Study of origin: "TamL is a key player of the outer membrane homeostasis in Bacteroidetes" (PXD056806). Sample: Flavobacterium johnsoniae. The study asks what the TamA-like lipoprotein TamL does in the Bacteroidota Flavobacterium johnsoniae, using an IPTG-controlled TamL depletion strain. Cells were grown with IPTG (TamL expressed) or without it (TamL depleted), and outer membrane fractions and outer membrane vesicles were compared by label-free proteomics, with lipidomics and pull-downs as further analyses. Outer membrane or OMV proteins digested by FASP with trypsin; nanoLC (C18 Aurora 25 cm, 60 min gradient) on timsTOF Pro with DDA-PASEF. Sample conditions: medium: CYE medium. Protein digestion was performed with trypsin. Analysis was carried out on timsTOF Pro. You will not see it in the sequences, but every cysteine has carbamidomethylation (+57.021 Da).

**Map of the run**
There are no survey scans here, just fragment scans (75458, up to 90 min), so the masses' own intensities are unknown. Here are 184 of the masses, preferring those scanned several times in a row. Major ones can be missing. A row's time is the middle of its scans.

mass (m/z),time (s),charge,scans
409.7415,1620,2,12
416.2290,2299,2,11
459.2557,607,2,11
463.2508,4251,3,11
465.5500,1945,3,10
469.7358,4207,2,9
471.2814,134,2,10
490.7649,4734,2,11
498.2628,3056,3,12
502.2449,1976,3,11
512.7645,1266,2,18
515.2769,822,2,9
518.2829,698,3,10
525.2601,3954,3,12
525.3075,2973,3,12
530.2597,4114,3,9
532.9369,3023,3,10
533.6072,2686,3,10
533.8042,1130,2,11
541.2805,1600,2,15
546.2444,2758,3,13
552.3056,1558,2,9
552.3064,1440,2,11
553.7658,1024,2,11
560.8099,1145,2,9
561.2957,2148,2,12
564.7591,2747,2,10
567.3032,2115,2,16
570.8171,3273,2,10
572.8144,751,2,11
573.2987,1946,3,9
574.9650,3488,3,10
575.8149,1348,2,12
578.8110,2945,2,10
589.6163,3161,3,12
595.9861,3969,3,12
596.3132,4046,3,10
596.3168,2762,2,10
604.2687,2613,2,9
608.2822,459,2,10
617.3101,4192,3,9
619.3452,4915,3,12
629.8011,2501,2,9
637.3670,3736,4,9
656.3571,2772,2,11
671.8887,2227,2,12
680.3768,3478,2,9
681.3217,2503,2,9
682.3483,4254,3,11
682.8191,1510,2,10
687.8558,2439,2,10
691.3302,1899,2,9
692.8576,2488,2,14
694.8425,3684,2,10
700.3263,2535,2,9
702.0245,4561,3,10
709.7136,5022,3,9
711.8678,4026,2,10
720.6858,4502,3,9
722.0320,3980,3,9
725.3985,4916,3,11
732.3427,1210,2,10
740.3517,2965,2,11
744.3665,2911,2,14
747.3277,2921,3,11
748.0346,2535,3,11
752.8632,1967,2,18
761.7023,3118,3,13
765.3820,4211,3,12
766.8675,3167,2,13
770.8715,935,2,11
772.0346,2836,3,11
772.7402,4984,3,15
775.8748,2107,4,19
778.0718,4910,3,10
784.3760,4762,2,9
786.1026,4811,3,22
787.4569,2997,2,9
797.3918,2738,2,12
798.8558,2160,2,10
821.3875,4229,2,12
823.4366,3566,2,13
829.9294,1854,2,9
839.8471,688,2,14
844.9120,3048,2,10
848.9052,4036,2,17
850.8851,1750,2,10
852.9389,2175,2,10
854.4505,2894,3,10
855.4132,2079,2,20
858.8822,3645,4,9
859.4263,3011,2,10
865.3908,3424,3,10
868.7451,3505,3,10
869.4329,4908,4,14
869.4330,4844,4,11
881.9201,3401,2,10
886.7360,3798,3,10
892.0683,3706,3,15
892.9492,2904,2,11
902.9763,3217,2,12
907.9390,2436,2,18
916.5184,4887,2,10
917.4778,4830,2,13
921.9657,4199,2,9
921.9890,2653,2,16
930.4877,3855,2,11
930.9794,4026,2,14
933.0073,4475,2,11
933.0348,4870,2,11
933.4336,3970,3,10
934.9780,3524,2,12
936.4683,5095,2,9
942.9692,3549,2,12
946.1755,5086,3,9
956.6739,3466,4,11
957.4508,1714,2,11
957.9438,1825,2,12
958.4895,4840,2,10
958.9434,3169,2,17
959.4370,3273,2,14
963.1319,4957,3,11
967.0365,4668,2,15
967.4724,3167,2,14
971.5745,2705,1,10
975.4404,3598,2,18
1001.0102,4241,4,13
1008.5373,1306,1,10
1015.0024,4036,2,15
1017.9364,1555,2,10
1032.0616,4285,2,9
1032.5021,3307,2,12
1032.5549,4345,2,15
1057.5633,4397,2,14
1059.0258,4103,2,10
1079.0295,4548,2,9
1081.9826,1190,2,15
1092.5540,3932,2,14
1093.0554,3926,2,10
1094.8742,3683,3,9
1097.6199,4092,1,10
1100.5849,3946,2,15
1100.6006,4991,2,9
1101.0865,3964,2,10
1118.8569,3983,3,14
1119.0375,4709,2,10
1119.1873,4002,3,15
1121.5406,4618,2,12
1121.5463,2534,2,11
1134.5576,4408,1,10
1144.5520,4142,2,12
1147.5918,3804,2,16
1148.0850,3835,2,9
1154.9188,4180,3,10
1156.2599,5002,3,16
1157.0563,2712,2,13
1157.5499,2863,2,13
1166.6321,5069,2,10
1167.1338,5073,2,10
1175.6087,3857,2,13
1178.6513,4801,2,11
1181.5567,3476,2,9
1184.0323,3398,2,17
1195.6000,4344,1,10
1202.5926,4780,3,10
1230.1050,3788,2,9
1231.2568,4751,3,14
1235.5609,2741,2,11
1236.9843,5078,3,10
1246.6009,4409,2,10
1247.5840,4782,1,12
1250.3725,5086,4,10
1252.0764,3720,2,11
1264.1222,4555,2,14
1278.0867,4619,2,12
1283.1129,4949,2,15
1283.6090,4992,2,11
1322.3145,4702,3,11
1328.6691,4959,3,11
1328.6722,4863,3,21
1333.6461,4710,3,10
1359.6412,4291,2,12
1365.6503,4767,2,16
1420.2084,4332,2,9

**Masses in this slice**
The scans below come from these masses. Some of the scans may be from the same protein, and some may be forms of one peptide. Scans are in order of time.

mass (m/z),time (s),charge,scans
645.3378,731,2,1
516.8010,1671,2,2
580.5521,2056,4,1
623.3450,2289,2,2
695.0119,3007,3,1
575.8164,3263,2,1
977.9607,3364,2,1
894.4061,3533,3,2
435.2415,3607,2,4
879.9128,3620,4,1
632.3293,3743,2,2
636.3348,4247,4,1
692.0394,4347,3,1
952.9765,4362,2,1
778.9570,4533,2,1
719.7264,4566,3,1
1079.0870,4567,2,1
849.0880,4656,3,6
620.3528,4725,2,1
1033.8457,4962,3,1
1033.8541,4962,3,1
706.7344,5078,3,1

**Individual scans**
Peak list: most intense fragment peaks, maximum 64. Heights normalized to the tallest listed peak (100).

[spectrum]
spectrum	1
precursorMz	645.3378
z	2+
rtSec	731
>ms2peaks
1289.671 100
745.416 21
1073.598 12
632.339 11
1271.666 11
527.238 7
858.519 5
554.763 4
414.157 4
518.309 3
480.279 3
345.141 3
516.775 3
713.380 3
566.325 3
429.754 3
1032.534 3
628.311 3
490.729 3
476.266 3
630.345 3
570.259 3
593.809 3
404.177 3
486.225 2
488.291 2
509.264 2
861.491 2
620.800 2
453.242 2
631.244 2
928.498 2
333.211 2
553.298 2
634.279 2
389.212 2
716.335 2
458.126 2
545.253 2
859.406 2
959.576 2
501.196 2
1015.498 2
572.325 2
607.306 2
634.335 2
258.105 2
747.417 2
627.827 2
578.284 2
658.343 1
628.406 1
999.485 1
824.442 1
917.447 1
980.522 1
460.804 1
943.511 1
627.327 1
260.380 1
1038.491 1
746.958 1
Suggested sequence: SENTLLDKNQK
Confidence: firm, 99%
Alternatives: none
Protein: Carboxyl-terminal processing peptidase-3 (Fjoh_0972, A5FLB4)
Interpreted peaks:
345.141  int ENT
389.212  y3
414.157  b4-H2O
429.754  y7++
480.279  y8++
527.238  b5-H2O
545.253  b5
630.345  a6
632.339  y5
658.343  b6
745.416  y6
858.519  y7
1015.498  b9
1073.598  y9
1289.671  prec

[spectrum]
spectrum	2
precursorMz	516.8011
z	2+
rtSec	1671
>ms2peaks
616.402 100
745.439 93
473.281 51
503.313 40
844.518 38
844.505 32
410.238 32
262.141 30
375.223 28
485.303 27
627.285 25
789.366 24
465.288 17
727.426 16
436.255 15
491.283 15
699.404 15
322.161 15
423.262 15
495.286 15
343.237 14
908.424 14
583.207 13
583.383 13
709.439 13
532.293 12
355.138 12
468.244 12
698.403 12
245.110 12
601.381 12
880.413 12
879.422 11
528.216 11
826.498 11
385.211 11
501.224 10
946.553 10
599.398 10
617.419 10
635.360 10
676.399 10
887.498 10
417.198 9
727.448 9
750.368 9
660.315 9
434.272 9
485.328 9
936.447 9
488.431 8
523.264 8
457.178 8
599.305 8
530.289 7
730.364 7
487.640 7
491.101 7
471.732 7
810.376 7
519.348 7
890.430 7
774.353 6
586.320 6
Suggested sequence: STVEIKLDK
Confidence: firm, 99%
Alternatives: none
Protein: TonB-dependent receptor (Fjoh_4785, A5FAJ0)
Interpreted peaks:
245.110  y2-NH3
262.141  y2
375.223  y3
417.198  b4
473.281  y8++
485.303  y4-H2O
503.313  y4
530.289  b5
616.402  y5
727.426  y6-H2O
745.439  y6
826.498  y7-H2O
844.518  y7

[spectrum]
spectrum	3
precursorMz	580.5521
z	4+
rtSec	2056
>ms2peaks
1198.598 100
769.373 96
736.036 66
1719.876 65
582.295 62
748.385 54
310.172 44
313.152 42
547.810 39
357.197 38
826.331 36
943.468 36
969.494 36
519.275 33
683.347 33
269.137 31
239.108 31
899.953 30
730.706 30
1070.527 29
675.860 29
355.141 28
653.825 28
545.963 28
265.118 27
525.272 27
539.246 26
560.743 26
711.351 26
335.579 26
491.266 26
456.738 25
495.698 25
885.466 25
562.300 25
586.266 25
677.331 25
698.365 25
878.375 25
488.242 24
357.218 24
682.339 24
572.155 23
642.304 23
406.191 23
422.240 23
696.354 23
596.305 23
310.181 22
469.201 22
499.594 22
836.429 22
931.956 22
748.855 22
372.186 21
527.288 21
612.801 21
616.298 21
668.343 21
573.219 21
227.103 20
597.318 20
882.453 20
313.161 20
Suggested sequence: IDKQNPQSPIQTSLSKEDYK
Confidence: firm, 99%
Alternatives: none
Protein: Pyrimidine operon attenuation protein / uracil phosphoribosyltransferase (SAMN05444388_10330, A0A1M5KED1)
Interpreted peaks:
310.172  y2
313.152  int PQS
357.218  b3
372.186  int DKQ
582.295  b5-NH3
675.860  b12++
682.339  y5
696.354  y12-NH3++
736.036  y19+++
748.385  y13++
769.373  y6
882.453  y7
969.494  y8
1070.527  y9
1198.598  y10

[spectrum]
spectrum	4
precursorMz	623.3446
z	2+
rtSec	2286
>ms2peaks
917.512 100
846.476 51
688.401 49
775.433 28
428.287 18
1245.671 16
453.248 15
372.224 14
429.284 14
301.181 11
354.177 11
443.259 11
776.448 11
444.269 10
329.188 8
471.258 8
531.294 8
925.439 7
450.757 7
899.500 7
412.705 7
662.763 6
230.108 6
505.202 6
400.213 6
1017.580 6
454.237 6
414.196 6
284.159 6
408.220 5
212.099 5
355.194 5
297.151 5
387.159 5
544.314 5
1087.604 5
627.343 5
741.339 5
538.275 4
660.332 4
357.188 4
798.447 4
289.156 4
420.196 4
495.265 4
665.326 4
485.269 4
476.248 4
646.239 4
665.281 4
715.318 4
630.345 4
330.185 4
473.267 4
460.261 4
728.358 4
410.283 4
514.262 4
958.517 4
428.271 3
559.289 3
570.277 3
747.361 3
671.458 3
Suggested sequence: NLTAAQEKKDK
Confidence: good, 90%
Alternatives: none
Protein: Arylsulfatase (BKM63_16245, A0A1J7BQG5)
Interpreted peaks:
301.181  a3
329.188  b3
372.224  y3-H2O
400.213  b4
453.248  b5-H2O
454.237  b5-NH3
471.258  b5
630.345  y5-NH3
728.358  b7
775.433  y6
846.476  y7
899.500  y8-H2O
917.512  y8

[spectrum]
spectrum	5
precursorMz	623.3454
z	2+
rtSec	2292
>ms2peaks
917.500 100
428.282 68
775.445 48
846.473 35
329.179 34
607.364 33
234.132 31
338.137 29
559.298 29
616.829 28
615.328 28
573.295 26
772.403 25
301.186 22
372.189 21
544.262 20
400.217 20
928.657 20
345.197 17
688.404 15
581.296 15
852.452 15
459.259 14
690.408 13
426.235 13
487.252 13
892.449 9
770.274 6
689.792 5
The same precursor as scan 4 and at about the same time. The peaks in common include scan 4's b3, b4, y6, y7 and y8.
Suggested sequence: NLTAAQEKKDK
Confidence: good, 90%
Alternatives: none
Protein: Arylsulfatase (BKM63_16245, A0A1J7BQG5)
Interpreted peaks:
301.186  a3
329.179  b3
372.189  int TAAQ
400.217  b4
459.259  y8++
581.296  b6-H2O
775.445  y6
846.473  y7
917.500  y8

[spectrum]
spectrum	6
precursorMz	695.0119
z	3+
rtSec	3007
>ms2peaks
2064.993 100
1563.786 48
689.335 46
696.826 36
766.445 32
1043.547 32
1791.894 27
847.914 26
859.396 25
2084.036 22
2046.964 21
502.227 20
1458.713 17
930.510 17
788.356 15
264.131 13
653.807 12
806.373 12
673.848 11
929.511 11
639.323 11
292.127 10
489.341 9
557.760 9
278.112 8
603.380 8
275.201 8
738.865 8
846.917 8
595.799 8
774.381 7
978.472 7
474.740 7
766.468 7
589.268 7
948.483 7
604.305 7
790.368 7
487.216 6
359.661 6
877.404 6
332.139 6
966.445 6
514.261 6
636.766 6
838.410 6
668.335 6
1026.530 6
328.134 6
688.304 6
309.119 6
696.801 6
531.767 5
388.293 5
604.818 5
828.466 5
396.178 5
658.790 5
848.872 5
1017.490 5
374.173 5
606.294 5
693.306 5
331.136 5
Suggested sequence: QYVESQAAYNYYNTLKK
Confidence: firm, 99%
Alternatives: none
Protein: Hypothetical lipoprotein (Fjoh_1436, A5FJZ6)
Interpreted peaks:
264.131  a2
278.112  int YN
292.127  b2
374.173  b3-NH3
388.293  y3
489.341  y4
502.227  b4-H2O
589.268  b5-H2O
603.380  y5
639.323  y10++
689.335  prec-NH3+++
738.865  y12++
766.445  y6
788.356  b7-H2O
806.373  b7
838.410  y14-NH3++
846.917  y14++
859.396  b8-H2O
877.404  b8
929.511  y7
1026.530  y8-NH3
1043.547  y8
1458.713  y12-H2O
1563.786  y13
1791.894  y15

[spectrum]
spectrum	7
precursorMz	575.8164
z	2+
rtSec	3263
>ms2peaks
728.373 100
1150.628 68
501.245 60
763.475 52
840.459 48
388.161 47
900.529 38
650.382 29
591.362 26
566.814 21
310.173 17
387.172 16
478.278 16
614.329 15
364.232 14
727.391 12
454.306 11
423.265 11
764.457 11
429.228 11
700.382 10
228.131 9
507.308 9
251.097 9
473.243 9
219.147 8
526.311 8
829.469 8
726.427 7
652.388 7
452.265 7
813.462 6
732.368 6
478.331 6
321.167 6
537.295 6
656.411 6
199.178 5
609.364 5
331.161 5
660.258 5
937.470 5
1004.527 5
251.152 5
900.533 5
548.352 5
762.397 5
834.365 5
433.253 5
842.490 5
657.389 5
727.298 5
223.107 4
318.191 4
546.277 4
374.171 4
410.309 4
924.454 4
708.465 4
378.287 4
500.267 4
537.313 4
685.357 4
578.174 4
Suggested sequence: TNRELNLYK
Confidence: firm, 98%
Alternatives: none
Protein: Transcriptional regulator, XRE family (Fjoh_3106, A5FF97)
Interpreted peaks:
310.173  y2
423.265  y3
501.245  b4
537.295  y4
566.814  prec-H2O++
614.329  b5
650.382  y5
700.382  a6
728.373  b6
762.397  y6-NH3
1004.527  b8
1150.628  prec

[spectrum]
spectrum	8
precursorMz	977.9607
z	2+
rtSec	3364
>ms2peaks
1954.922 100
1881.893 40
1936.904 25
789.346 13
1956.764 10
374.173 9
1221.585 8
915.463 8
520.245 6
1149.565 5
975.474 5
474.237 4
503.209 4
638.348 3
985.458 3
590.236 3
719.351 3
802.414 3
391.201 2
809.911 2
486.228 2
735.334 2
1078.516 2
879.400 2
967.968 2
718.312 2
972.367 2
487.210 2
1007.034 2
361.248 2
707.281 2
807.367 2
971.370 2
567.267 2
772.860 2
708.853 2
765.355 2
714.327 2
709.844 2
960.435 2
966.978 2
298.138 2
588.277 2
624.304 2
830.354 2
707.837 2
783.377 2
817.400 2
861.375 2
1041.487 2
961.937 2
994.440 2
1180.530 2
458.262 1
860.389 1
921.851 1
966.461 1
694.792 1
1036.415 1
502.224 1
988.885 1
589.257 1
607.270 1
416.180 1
Suggested sequence: QYVESQAAYNYYNTLK
Confidence: firm, 99%
Alternatives: none
Protein: Hypothetical lipoprotein (Fjoh_1436, A5FJZ6)
Interpreted peaks:
361.248  y3
374.173  b3-NH3
391.201  b3
416.180  int ESQA
458.262  y4-NH3
502.224  b4-H2O
503.209  b4-NH3
520.245  b4
589.257  b5-H2O
607.270  b5
638.348  y5
709.844  y12-NH3++
718.312  b6-NH3
735.334  b6
789.346  b7-NH3
860.389  b8-NH3
915.463  y7
1078.516  y8
1149.565  y9
1954.922  prec

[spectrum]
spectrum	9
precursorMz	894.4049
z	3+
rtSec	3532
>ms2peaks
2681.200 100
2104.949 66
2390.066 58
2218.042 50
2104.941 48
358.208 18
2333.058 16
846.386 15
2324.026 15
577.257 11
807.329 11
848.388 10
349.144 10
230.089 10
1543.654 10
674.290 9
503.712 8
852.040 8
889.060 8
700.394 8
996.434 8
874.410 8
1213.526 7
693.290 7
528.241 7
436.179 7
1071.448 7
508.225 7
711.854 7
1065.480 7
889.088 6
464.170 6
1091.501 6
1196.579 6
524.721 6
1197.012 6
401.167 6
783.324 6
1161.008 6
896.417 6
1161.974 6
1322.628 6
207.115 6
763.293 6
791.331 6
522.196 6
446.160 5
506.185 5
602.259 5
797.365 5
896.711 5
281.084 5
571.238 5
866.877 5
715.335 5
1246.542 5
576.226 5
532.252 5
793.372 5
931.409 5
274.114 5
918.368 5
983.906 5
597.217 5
Suggested sequence: GSFGDLNNEYYVTDENYVKDPNK
Confidence: good, 90%
Alternatives: none
Protein: TonB-dependent receptor (Fjoh_4785, A5FAJ0)
Interpreted peaks:
274.114  b3-H2O
349.144  b4
358.208  y3
436.179  a5
446.160  b5-H2O
464.170  b5
577.257  b6
674.290  b7-NH3
700.394  y6
797.365  y20+++
846.386  y21+++
874.410  y14++
1322.628  y11
2104.949  y17
2218.042  y18
2324.026  b20
2333.058  y19
2390.066  y20
2681.200  prec

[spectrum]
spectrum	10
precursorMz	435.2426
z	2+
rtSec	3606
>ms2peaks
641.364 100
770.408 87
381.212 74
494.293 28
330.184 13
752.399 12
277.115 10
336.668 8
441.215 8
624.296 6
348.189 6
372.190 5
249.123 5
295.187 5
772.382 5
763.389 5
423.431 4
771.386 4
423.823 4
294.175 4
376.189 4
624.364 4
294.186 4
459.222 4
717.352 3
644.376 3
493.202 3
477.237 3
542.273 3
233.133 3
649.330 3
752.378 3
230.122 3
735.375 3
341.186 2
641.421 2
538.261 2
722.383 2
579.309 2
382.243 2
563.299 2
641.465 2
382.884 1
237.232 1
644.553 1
Suggested sequence: VEFISFK
Confidence: firm, 99%
Alternatives: none
Protein: TonB-dependent receptor (Fjoh_4785, A5FAJ0)
Interpreted peaks:
294.186  y2
348.189  a3
376.189  b3
381.212  y3
477.237  int EFIS
494.293  y4
641.364  y5
752.399  y6-H2O
770.408  y6

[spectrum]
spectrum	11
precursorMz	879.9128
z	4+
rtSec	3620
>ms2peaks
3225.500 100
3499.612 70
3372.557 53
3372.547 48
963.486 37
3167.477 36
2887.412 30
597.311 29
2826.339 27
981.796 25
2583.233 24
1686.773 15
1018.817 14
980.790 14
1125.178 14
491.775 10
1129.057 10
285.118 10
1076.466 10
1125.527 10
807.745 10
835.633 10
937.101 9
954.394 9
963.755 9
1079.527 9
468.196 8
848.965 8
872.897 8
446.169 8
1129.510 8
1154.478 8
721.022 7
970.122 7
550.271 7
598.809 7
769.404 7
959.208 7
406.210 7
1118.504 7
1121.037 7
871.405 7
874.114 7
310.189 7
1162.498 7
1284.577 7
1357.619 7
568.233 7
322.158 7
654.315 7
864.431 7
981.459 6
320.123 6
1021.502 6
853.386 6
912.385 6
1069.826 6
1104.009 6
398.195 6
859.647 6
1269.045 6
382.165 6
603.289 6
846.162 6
Suggested sequence: GSFGDLNNEYYVTDENYVKDPNKSNTLEYK
Confidence: good, 90%
Alternatives: none
Protein: TonB-dependent receptor (Fjoh_4785, A5FAJ0)
Interpreted peaks:
320.123  int FGD
446.169  b5-H2O
597.311  y10++
980.790  y24+++
1069.826  b28+++
1079.527  y18++
1129.057  y19++
1162.498  b20++
1686.773  y28++
2583.233  y21
2826.339  y23
3225.500  y27
3372.557  y28

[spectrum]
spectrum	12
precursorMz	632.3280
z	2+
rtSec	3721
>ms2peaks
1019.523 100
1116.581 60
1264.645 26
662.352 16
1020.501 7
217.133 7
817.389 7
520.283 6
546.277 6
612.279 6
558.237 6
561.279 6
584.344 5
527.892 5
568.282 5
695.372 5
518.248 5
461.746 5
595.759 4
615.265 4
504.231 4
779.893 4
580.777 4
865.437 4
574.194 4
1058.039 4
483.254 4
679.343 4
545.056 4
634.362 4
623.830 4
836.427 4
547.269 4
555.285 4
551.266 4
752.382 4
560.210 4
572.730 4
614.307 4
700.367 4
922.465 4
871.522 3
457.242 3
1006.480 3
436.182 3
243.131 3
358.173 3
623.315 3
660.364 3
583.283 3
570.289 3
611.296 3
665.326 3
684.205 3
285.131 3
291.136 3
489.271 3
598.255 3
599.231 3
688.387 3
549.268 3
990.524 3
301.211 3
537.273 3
Suggested sequence: FPPPYIIECK
Confidence: firm, 99%
Alternatives: none
Protein: Hypothetical lipoprotein (Fjoh_1436, A5FJZ6)
Interpreted peaks:
217.133  a2
243.131  int IE
358.173  int PPY
436.182  y3
461.746  y7++
549.268  y4
584.344  int PPYII
623.315  prec-H2O++
662.352  y5
922.465  y7
1019.523  y8
1116.581  y9

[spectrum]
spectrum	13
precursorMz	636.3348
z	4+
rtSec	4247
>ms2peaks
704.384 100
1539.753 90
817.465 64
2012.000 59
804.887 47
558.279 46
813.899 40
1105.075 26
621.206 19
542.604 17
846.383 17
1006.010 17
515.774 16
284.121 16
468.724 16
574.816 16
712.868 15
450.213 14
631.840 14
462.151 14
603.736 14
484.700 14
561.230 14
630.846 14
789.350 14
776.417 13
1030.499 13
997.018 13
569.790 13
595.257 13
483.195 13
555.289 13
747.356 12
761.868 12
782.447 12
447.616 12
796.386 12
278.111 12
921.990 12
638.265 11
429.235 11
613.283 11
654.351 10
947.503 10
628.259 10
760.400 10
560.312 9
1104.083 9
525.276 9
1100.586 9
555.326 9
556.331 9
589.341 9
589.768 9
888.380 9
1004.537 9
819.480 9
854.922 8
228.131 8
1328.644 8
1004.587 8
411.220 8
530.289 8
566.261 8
Suggested sequence: RIGEVPGTHTVNYDSVIDSIEIK
Confidence: good, 90%
Alternatives: none
Protein: 4-hydroxy-tetrahydrodipicolinate reductase (dapB, A0A1M5KRT2)
Interpreted peaks:
429.235  int IDSI
515.774  b10-H2O++
555.326  b5
631.840  prec-H2O++++
704.384  y6
712.868  b13++
761.868  b14-NH3++
804.887  b15-H2O++
813.899  b15++
817.465  y7
854.922  b16-NH3++
947.503  b9
1100.586  y10-H2O
1539.753  b14

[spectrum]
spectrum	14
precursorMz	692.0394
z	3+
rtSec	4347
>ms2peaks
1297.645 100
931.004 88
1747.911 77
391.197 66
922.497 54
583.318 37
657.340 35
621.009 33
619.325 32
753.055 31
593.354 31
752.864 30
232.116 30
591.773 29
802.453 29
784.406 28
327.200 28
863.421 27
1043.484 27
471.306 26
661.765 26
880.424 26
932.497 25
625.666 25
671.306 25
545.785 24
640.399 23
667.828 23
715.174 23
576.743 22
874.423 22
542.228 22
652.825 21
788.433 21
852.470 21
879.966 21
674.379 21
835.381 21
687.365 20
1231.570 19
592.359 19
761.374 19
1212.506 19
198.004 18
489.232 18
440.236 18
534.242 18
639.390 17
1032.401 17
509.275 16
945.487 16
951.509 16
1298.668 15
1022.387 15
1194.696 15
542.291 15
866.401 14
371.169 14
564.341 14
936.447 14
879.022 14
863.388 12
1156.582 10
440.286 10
Suggested sequence: NVLIIHDLIYFNNSKDR
Confidence: firm, 99%
Alternatives: none
Protein: Candidate alpha-glycosyltransferase Glycosyltransferase family 4 (Fjoh_0340, A5FN35)
Interpreted peaks:
327.200  b3
440.286  b4
619.325  y5
752.864  y12-NH3++
761.374  y12++
788.433  b7-NH3
863.388  y7-NH3
880.424  y7
922.497  y15-NH3++
931.004  y15++
1043.484  y8
1156.582  y9
1194.696  b10
1747.911  y14

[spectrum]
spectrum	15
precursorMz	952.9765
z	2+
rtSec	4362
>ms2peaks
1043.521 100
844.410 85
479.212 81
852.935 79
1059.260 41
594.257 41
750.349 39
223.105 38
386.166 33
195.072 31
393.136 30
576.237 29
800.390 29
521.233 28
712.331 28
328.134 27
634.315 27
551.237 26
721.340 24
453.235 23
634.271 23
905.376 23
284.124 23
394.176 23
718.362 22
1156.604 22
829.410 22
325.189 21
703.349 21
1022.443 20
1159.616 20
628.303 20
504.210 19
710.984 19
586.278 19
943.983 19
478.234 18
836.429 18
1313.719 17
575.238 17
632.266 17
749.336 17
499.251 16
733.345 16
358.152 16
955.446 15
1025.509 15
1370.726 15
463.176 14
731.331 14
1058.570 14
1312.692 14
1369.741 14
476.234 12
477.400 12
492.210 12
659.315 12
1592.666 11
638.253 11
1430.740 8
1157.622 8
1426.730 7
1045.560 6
Suggested sequence: TVYDGGGVLPDIELEEAK
Confidence: good, 90%
Alternatives: none
Protein: Carboxyl-terminal processing peptidase-3 (Fjoh_0972, A5FLB4)
Interpreted peaks:
393.136  int YDGG
476.234  y4
479.212  b4
575.238  b6-H2O
632.266  b7-H2O
718.362  y6
731.331  b8-H2O
749.336  b8
844.410  b9-H2O
943.983  prec-H2O++
1025.509  y9-H2O
1043.521  y9
1156.604  y10
1312.692  y12
1369.741  y13
1426.730  y14

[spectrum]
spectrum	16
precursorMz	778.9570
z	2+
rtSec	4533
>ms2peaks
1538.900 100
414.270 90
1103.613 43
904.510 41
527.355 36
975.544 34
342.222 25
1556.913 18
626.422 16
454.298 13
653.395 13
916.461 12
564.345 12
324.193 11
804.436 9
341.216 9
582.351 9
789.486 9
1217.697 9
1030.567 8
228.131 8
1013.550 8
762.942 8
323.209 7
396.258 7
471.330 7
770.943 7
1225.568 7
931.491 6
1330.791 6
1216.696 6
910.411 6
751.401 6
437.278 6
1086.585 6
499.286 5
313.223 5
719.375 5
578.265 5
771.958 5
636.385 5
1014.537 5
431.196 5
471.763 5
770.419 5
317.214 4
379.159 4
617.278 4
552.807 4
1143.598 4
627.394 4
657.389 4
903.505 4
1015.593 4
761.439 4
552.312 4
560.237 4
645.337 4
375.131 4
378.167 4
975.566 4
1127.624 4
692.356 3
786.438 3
Suggested sequence: QVLLQADYVLPLGK
Confidence: firm, 99%
Alternatives: none
Protein: TonB-dependent receptor (Fjoh_4785, A5FAJ0)
Interpreted peaks:
228.131  b2
313.223  a3
317.214  y3
323.209  b3-H2O
324.193  b3-NH3
341.216  b3
378.167  int DYV
396.258  y4-H2O
414.270  y4
437.278  b4-NH3
454.298  b4
527.355  y5
552.312  y10++
564.345  b5-H2O
582.351  b5
626.422  y6
653.395  b6
751.401  b7-NH3
789.486  y7
904.510  y8
931.491  b8
975.544  y9
1013.550  b9-NH3
1030.567  b9
1086.585  y10-NH3
1103.613  y10
1216.696  y11
1217.697  y11 M+1

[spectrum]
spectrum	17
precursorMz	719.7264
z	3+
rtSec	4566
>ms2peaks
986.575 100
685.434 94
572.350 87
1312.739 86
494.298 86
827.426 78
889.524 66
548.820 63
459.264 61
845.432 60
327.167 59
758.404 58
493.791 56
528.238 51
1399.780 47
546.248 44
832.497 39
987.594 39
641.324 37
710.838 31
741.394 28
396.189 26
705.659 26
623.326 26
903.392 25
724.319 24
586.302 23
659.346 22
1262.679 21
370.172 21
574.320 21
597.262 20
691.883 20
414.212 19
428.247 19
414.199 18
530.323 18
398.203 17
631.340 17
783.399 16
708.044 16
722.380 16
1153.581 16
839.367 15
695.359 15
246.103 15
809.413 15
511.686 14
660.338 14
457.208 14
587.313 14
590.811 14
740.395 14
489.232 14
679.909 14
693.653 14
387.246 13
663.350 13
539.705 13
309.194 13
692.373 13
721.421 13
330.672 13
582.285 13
Suggested sequence: TAASGGTIVSPTQPGFLLGNLR
Confidence: good, 90%
Alternatives: none
Protein: Hypothetical lipoprotein (Fjoh_1436, A5FJZ6)
Interpreted peaks:
327.167  int PTQ
370.172  b5-H2O
414.199  int SPTQ
459.264  y4
493.791  y9++
528.238  b7-H2O
546.248  b7
572.350  y5
641.324  b8-H2O
685.434  y6
740.395  b9-H2O
758.404  b9
827.426  b10-H2O
832.497  y7
845.432  b10
889.524  y8
986.575  y9
1153.581  b13-H2O
1312.739  y12
1399.780  y13

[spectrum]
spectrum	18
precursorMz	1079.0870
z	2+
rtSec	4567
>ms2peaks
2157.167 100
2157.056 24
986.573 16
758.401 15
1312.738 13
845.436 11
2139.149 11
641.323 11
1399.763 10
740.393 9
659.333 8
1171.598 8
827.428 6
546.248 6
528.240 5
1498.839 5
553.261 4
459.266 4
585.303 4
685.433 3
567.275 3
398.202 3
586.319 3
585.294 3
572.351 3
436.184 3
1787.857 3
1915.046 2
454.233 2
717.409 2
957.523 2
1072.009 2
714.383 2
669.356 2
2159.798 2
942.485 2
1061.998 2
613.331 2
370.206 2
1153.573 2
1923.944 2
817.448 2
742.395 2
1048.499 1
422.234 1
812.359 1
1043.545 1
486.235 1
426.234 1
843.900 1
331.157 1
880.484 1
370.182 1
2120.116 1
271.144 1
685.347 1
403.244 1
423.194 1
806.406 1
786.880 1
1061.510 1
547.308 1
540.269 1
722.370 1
Same neutral mass as scan 17, in a different charge state and at about the same time. Recurring here: that scan's b9, b10, y4, y5, y6, y9, y12 and y13.
Suggested sequence: TAASGGTIVSPTQPGFLLGNLR
Confidence: firm, 99%
Alternatives: none
Protein: Hypothetical lipoprotein (Fjoh_1436, A5FJZ6)
Interpreted peaks:
331.157  b4
459.266  y4
528.240  b7-H2O
546.248  b7
572.351  y5
641.323  b8-H2O
659.333  b8
685.433  y6
740.393  b9-H2O
758.401  b9
827.428  b10-H2O
845.436  b10
942.485  b11
957.523  y19++
986.573  y9
1043.545  b12
1153.573  b13-H2O
1171.598  b13
1312.738  y12
1399.763  y13
1498.839  y14
2157.167  prec
Probably mixed in: GNVVTNPGDLM[Oxidation]YYGIDATIK, 2+, precursor 1079.03. Ions: b4 370.206, y5 547.308, b6 585.294, y7 717.409, y16 1787.857

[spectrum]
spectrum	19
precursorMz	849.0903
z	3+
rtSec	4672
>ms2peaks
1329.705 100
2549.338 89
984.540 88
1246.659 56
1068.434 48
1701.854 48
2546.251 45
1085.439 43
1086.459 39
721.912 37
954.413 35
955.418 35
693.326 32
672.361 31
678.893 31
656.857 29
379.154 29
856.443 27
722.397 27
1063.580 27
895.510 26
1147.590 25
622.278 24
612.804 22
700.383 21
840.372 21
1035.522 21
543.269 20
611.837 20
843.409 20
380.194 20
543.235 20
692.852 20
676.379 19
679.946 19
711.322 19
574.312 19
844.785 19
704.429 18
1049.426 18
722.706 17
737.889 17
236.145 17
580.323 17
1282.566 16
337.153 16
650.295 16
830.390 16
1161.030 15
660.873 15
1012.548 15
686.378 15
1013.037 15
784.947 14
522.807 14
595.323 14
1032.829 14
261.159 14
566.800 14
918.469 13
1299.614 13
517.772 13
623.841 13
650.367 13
Suggested sequence: unknown

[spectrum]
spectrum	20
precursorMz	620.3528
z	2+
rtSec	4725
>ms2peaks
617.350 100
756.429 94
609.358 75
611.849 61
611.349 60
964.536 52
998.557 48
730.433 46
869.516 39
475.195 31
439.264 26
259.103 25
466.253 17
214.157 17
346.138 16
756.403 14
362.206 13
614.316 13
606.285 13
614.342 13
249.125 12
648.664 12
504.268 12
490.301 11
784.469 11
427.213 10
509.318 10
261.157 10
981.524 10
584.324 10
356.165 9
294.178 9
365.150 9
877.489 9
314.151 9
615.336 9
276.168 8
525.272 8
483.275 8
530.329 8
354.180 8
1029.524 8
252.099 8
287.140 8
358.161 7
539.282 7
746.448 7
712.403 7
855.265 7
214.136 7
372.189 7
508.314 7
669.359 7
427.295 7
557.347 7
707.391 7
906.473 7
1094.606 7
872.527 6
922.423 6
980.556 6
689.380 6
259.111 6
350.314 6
Suggested sequence: QIEIFTTLFK
Confidence: firm, 99%
Alternatives: none
Protein: Carboxyl-terminal processing peptidase-3 (Fjoh_0972, A5FLB4)
Interpreted peaks:
214.157  a2
249.125  int FT
294.178  y2
362.206  int IFT
490.301  y4-H2O
508.314  y4
609.358  y5
611.349  prec-H2O++
611.849  prec-NH3++
614.316  b5-NH3
756.429  y6
869.516  y7
980.556  y8-H2O
981.524  y8-NH3
998.557  y8
1094.606  y9-NH3
Probably mixed in: EFSFLLDLEK, 2+, precursor 620.83. Ions: y4 504.268, y5 617.350, y6 730.433, y8 964.536

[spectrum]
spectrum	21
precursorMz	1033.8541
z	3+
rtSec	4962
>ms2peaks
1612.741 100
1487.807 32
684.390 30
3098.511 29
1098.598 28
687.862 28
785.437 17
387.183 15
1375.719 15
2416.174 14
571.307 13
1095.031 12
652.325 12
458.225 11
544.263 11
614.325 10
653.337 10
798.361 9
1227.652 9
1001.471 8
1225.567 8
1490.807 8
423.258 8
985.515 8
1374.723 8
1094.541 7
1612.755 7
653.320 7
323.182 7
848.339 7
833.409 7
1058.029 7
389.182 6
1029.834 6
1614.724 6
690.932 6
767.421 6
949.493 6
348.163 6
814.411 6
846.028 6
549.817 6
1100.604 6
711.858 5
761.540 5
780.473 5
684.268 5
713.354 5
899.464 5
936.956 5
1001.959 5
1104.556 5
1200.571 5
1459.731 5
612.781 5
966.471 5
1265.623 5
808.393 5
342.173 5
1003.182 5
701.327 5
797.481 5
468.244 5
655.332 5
Suggested sequence: IASDLAITEAIEFLPYQSDEQINDLYK
Confidence: good, 90%
Alternatives: none
Protein: Candidate alpha-glycosyltransferase Glycosyltransferase family 4 (Fjoh_0340, A5FN35)
Interpreted peaks:
387.183  b4
389.182  int PYQ
423.258  y3
571.307  b6
612.781  y10++
652.325  y5
684.390  b7
767.421  b8-H2O
785.437  b8
798.361  y13-NH3++
936.956  y15++
985.515  b10
1001.471  y16++
1058.029  y17++
1098.598  b11
1227.652  b12
1374.723  b13
1487.807  b14
1612.755  y13
2416.174  y20

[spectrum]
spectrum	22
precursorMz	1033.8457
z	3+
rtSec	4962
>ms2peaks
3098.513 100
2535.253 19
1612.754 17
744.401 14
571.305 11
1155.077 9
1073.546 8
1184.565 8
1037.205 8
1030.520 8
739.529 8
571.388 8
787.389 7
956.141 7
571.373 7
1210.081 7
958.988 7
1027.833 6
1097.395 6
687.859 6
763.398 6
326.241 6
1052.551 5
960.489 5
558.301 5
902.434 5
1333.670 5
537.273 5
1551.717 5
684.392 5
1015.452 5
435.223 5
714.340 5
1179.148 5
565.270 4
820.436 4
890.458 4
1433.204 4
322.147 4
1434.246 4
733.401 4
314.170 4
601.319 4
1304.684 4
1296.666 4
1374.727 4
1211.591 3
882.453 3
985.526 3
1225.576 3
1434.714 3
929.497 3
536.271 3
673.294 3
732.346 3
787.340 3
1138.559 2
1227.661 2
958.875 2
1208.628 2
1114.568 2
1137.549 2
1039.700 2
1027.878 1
Same precursor as scan 21 and at about the same time. Shared peaks include that scan's b6, b7, b10, b12, b13 and y13.
Suggested sequence: IASDLAITEAIEFLPYQSDEQINDLYK
Confidence: good, 90%
Alternatives: none
Protein: Candidate alpha-glycosyltransferase Glycosyltransferase family 4 (Fjoh_0340, A5FN35)
Interpreted peaks:
571.305  b6
684.392  b7
985.526  b10
1137.549  y9
1227.661  b12
1374.727  b13
1612.754  y13

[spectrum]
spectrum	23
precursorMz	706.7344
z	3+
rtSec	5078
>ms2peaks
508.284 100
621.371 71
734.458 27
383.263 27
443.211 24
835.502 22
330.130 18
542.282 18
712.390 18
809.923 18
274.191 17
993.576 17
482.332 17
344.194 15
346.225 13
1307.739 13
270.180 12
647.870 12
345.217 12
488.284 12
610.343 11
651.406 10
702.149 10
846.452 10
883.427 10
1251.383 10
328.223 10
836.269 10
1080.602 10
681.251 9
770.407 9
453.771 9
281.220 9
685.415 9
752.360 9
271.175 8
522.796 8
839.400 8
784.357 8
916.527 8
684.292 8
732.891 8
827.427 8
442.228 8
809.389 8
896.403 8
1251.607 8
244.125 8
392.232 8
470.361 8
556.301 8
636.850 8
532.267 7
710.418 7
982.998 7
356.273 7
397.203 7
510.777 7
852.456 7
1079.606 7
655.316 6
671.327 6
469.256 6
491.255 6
Suggested sequence: GLVLVDDVLNSGTTLIYAVR
Confidence: firm, 99%
Alternatives: none
Protein: Pyrimidine operon attenuation protein / uracil phosphoribosyltransferase (SAMN05444388_10330, A0A1M5KED1)
Interpreted peaks:
270.180  b3
274.191  y2
328.223  int TLI
330.130  int VDD
383.263  b4
442.228  int DVLN
443.211  int LVDD
482.332  b5
488.284  y9-H2O++
491.255  y4-NH3
508.284  y4
621.371  y5
712.390  b7
734.458  y6
809.923  y15-H2O++
835.502  y7
993.576  y9
1080.602  y10
1307.739  y12

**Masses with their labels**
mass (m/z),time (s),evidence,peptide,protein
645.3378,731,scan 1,SENTLLDKNQK,Carboxyl-terminal processing peptidase-3 (A5FLB4)
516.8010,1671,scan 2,STVEIKLDK,TonB-dependent receptor (A5FAJ0)
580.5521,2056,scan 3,IDKQNPQSPIQTSLSKEDYK,Pyrimidine operon attenuation protein / uracil phosphoribosyltransferase (A0A1M5KED1)
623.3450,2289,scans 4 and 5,NLTAAQEKKDK,Arylsulfatase (A0A1J7BQG5)
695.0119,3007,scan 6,QYVESQAAYNYYNTLKK,Hypothetical lipoprotein (A5FJZ6)
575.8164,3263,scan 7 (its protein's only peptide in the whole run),TNRELNLYK,"Transcriptional regulator, XRE family (A5FF97) (rests on one peptide)"
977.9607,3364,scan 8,QYVESQAAYNYYNTLK,Hypothetical lipoprotein (A5FJZ6)
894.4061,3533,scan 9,GSFGDLNNEYYVTDENYVKDPNK,TonB-dependent receptor (A5FAJ0)
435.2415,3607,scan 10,VEFISFK,TonB-dependent receptor (A5FAJ0)
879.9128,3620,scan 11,GSFGDLNNEYYVTDENYVKDPNKSNTLEYK,TonB-dependent receptor (A5FAJ0)
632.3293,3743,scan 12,FPPPYIIECK,Hypothetical lipoprotein (A5FJZ6)
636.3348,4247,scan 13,RIGEVPGTHTVNYDSVIDSIEIK,dapB
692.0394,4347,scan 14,NVLIIHDLIYFNNSKDR,Candidate alpha-glycosyltransferase Glycosyltransferase family 4 (A5FN35)
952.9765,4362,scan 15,TVYDGGGVLPDIELEEAK,Carboxyl-terminal processing peptidase-3 (A5FLB4)
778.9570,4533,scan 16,QVLLQADYVLPLGK,TonB-dependent receptor (A5FAJ0)
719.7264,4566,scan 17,TAASGGTIVSPTQPGFLLGNLR,Hypothetical lipoprotein (A5FJZ6)
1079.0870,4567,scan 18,TAASGGTIVSPTQPGFLLGNLR,Hypothetical lipoprotein (A5FJZ6)
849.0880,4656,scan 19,unlabelled,-
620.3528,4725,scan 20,QIEIFTTLFK,Carboxyl-terminal processing peptidase-3 (A5FLB4)
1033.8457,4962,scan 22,IASDLAITEAIEFLPYQSDEQINDLYK,Candidate alpha-glycosyltransferase Glycosyltransferase family 4 (A5FN35)
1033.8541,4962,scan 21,IASDLAITEAIEFLPYQSDEQINDLYK,Candidate alpha-glycosyltransferase Glycosyltransferase family 4 (A5FN35)
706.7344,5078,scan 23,GLVLVDDVLNSGTTLIYAVR,Pyrimidine operon attenuation protein / uracil phosphoribosyltransferase (A0A1M5KED1)

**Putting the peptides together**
- Scans 1, 15 and 20: 3 peptides of Carboxyl-terminal processing peptidase-3 (Fjoh_0972, A5FLB4). These scans cover residues 35-44, 376-393 and 485-495 of its 545 residues.
- Scans 2, 9, 10, 11 and 16: 5 peptides of TonB-dependent receptor (Fjoh_4785, A5FAJ0). These scans cover residues 86-92, 129-137, 425-438 and 448-477 of its 822 residues.
- Scans 3 and 23: 2 peptides of Pyrimidine operon attenuation protein / uracil phosphoribosyltransferase (SAMN05444388_10330, A0A1M5KED1). These scans cover residues 68-87 and 90-109 of its 166 residues.
- Scans 6, 8, 12, 17 and 18: 4 peptides of Hypothetical lipoprotein (Fjoh_1436, A5FJZ6). These scans cover residues 250-288 and 322-331 of its 397 residues.
- Scans 14, 21 and 22: 2 peptides of Candidate alpha-glycosyltransferase Glycosyltransferase family 4 (Fjoh_0340, A5FN35). These scans cover residues 99-115 and 238-264 of its 366 residues.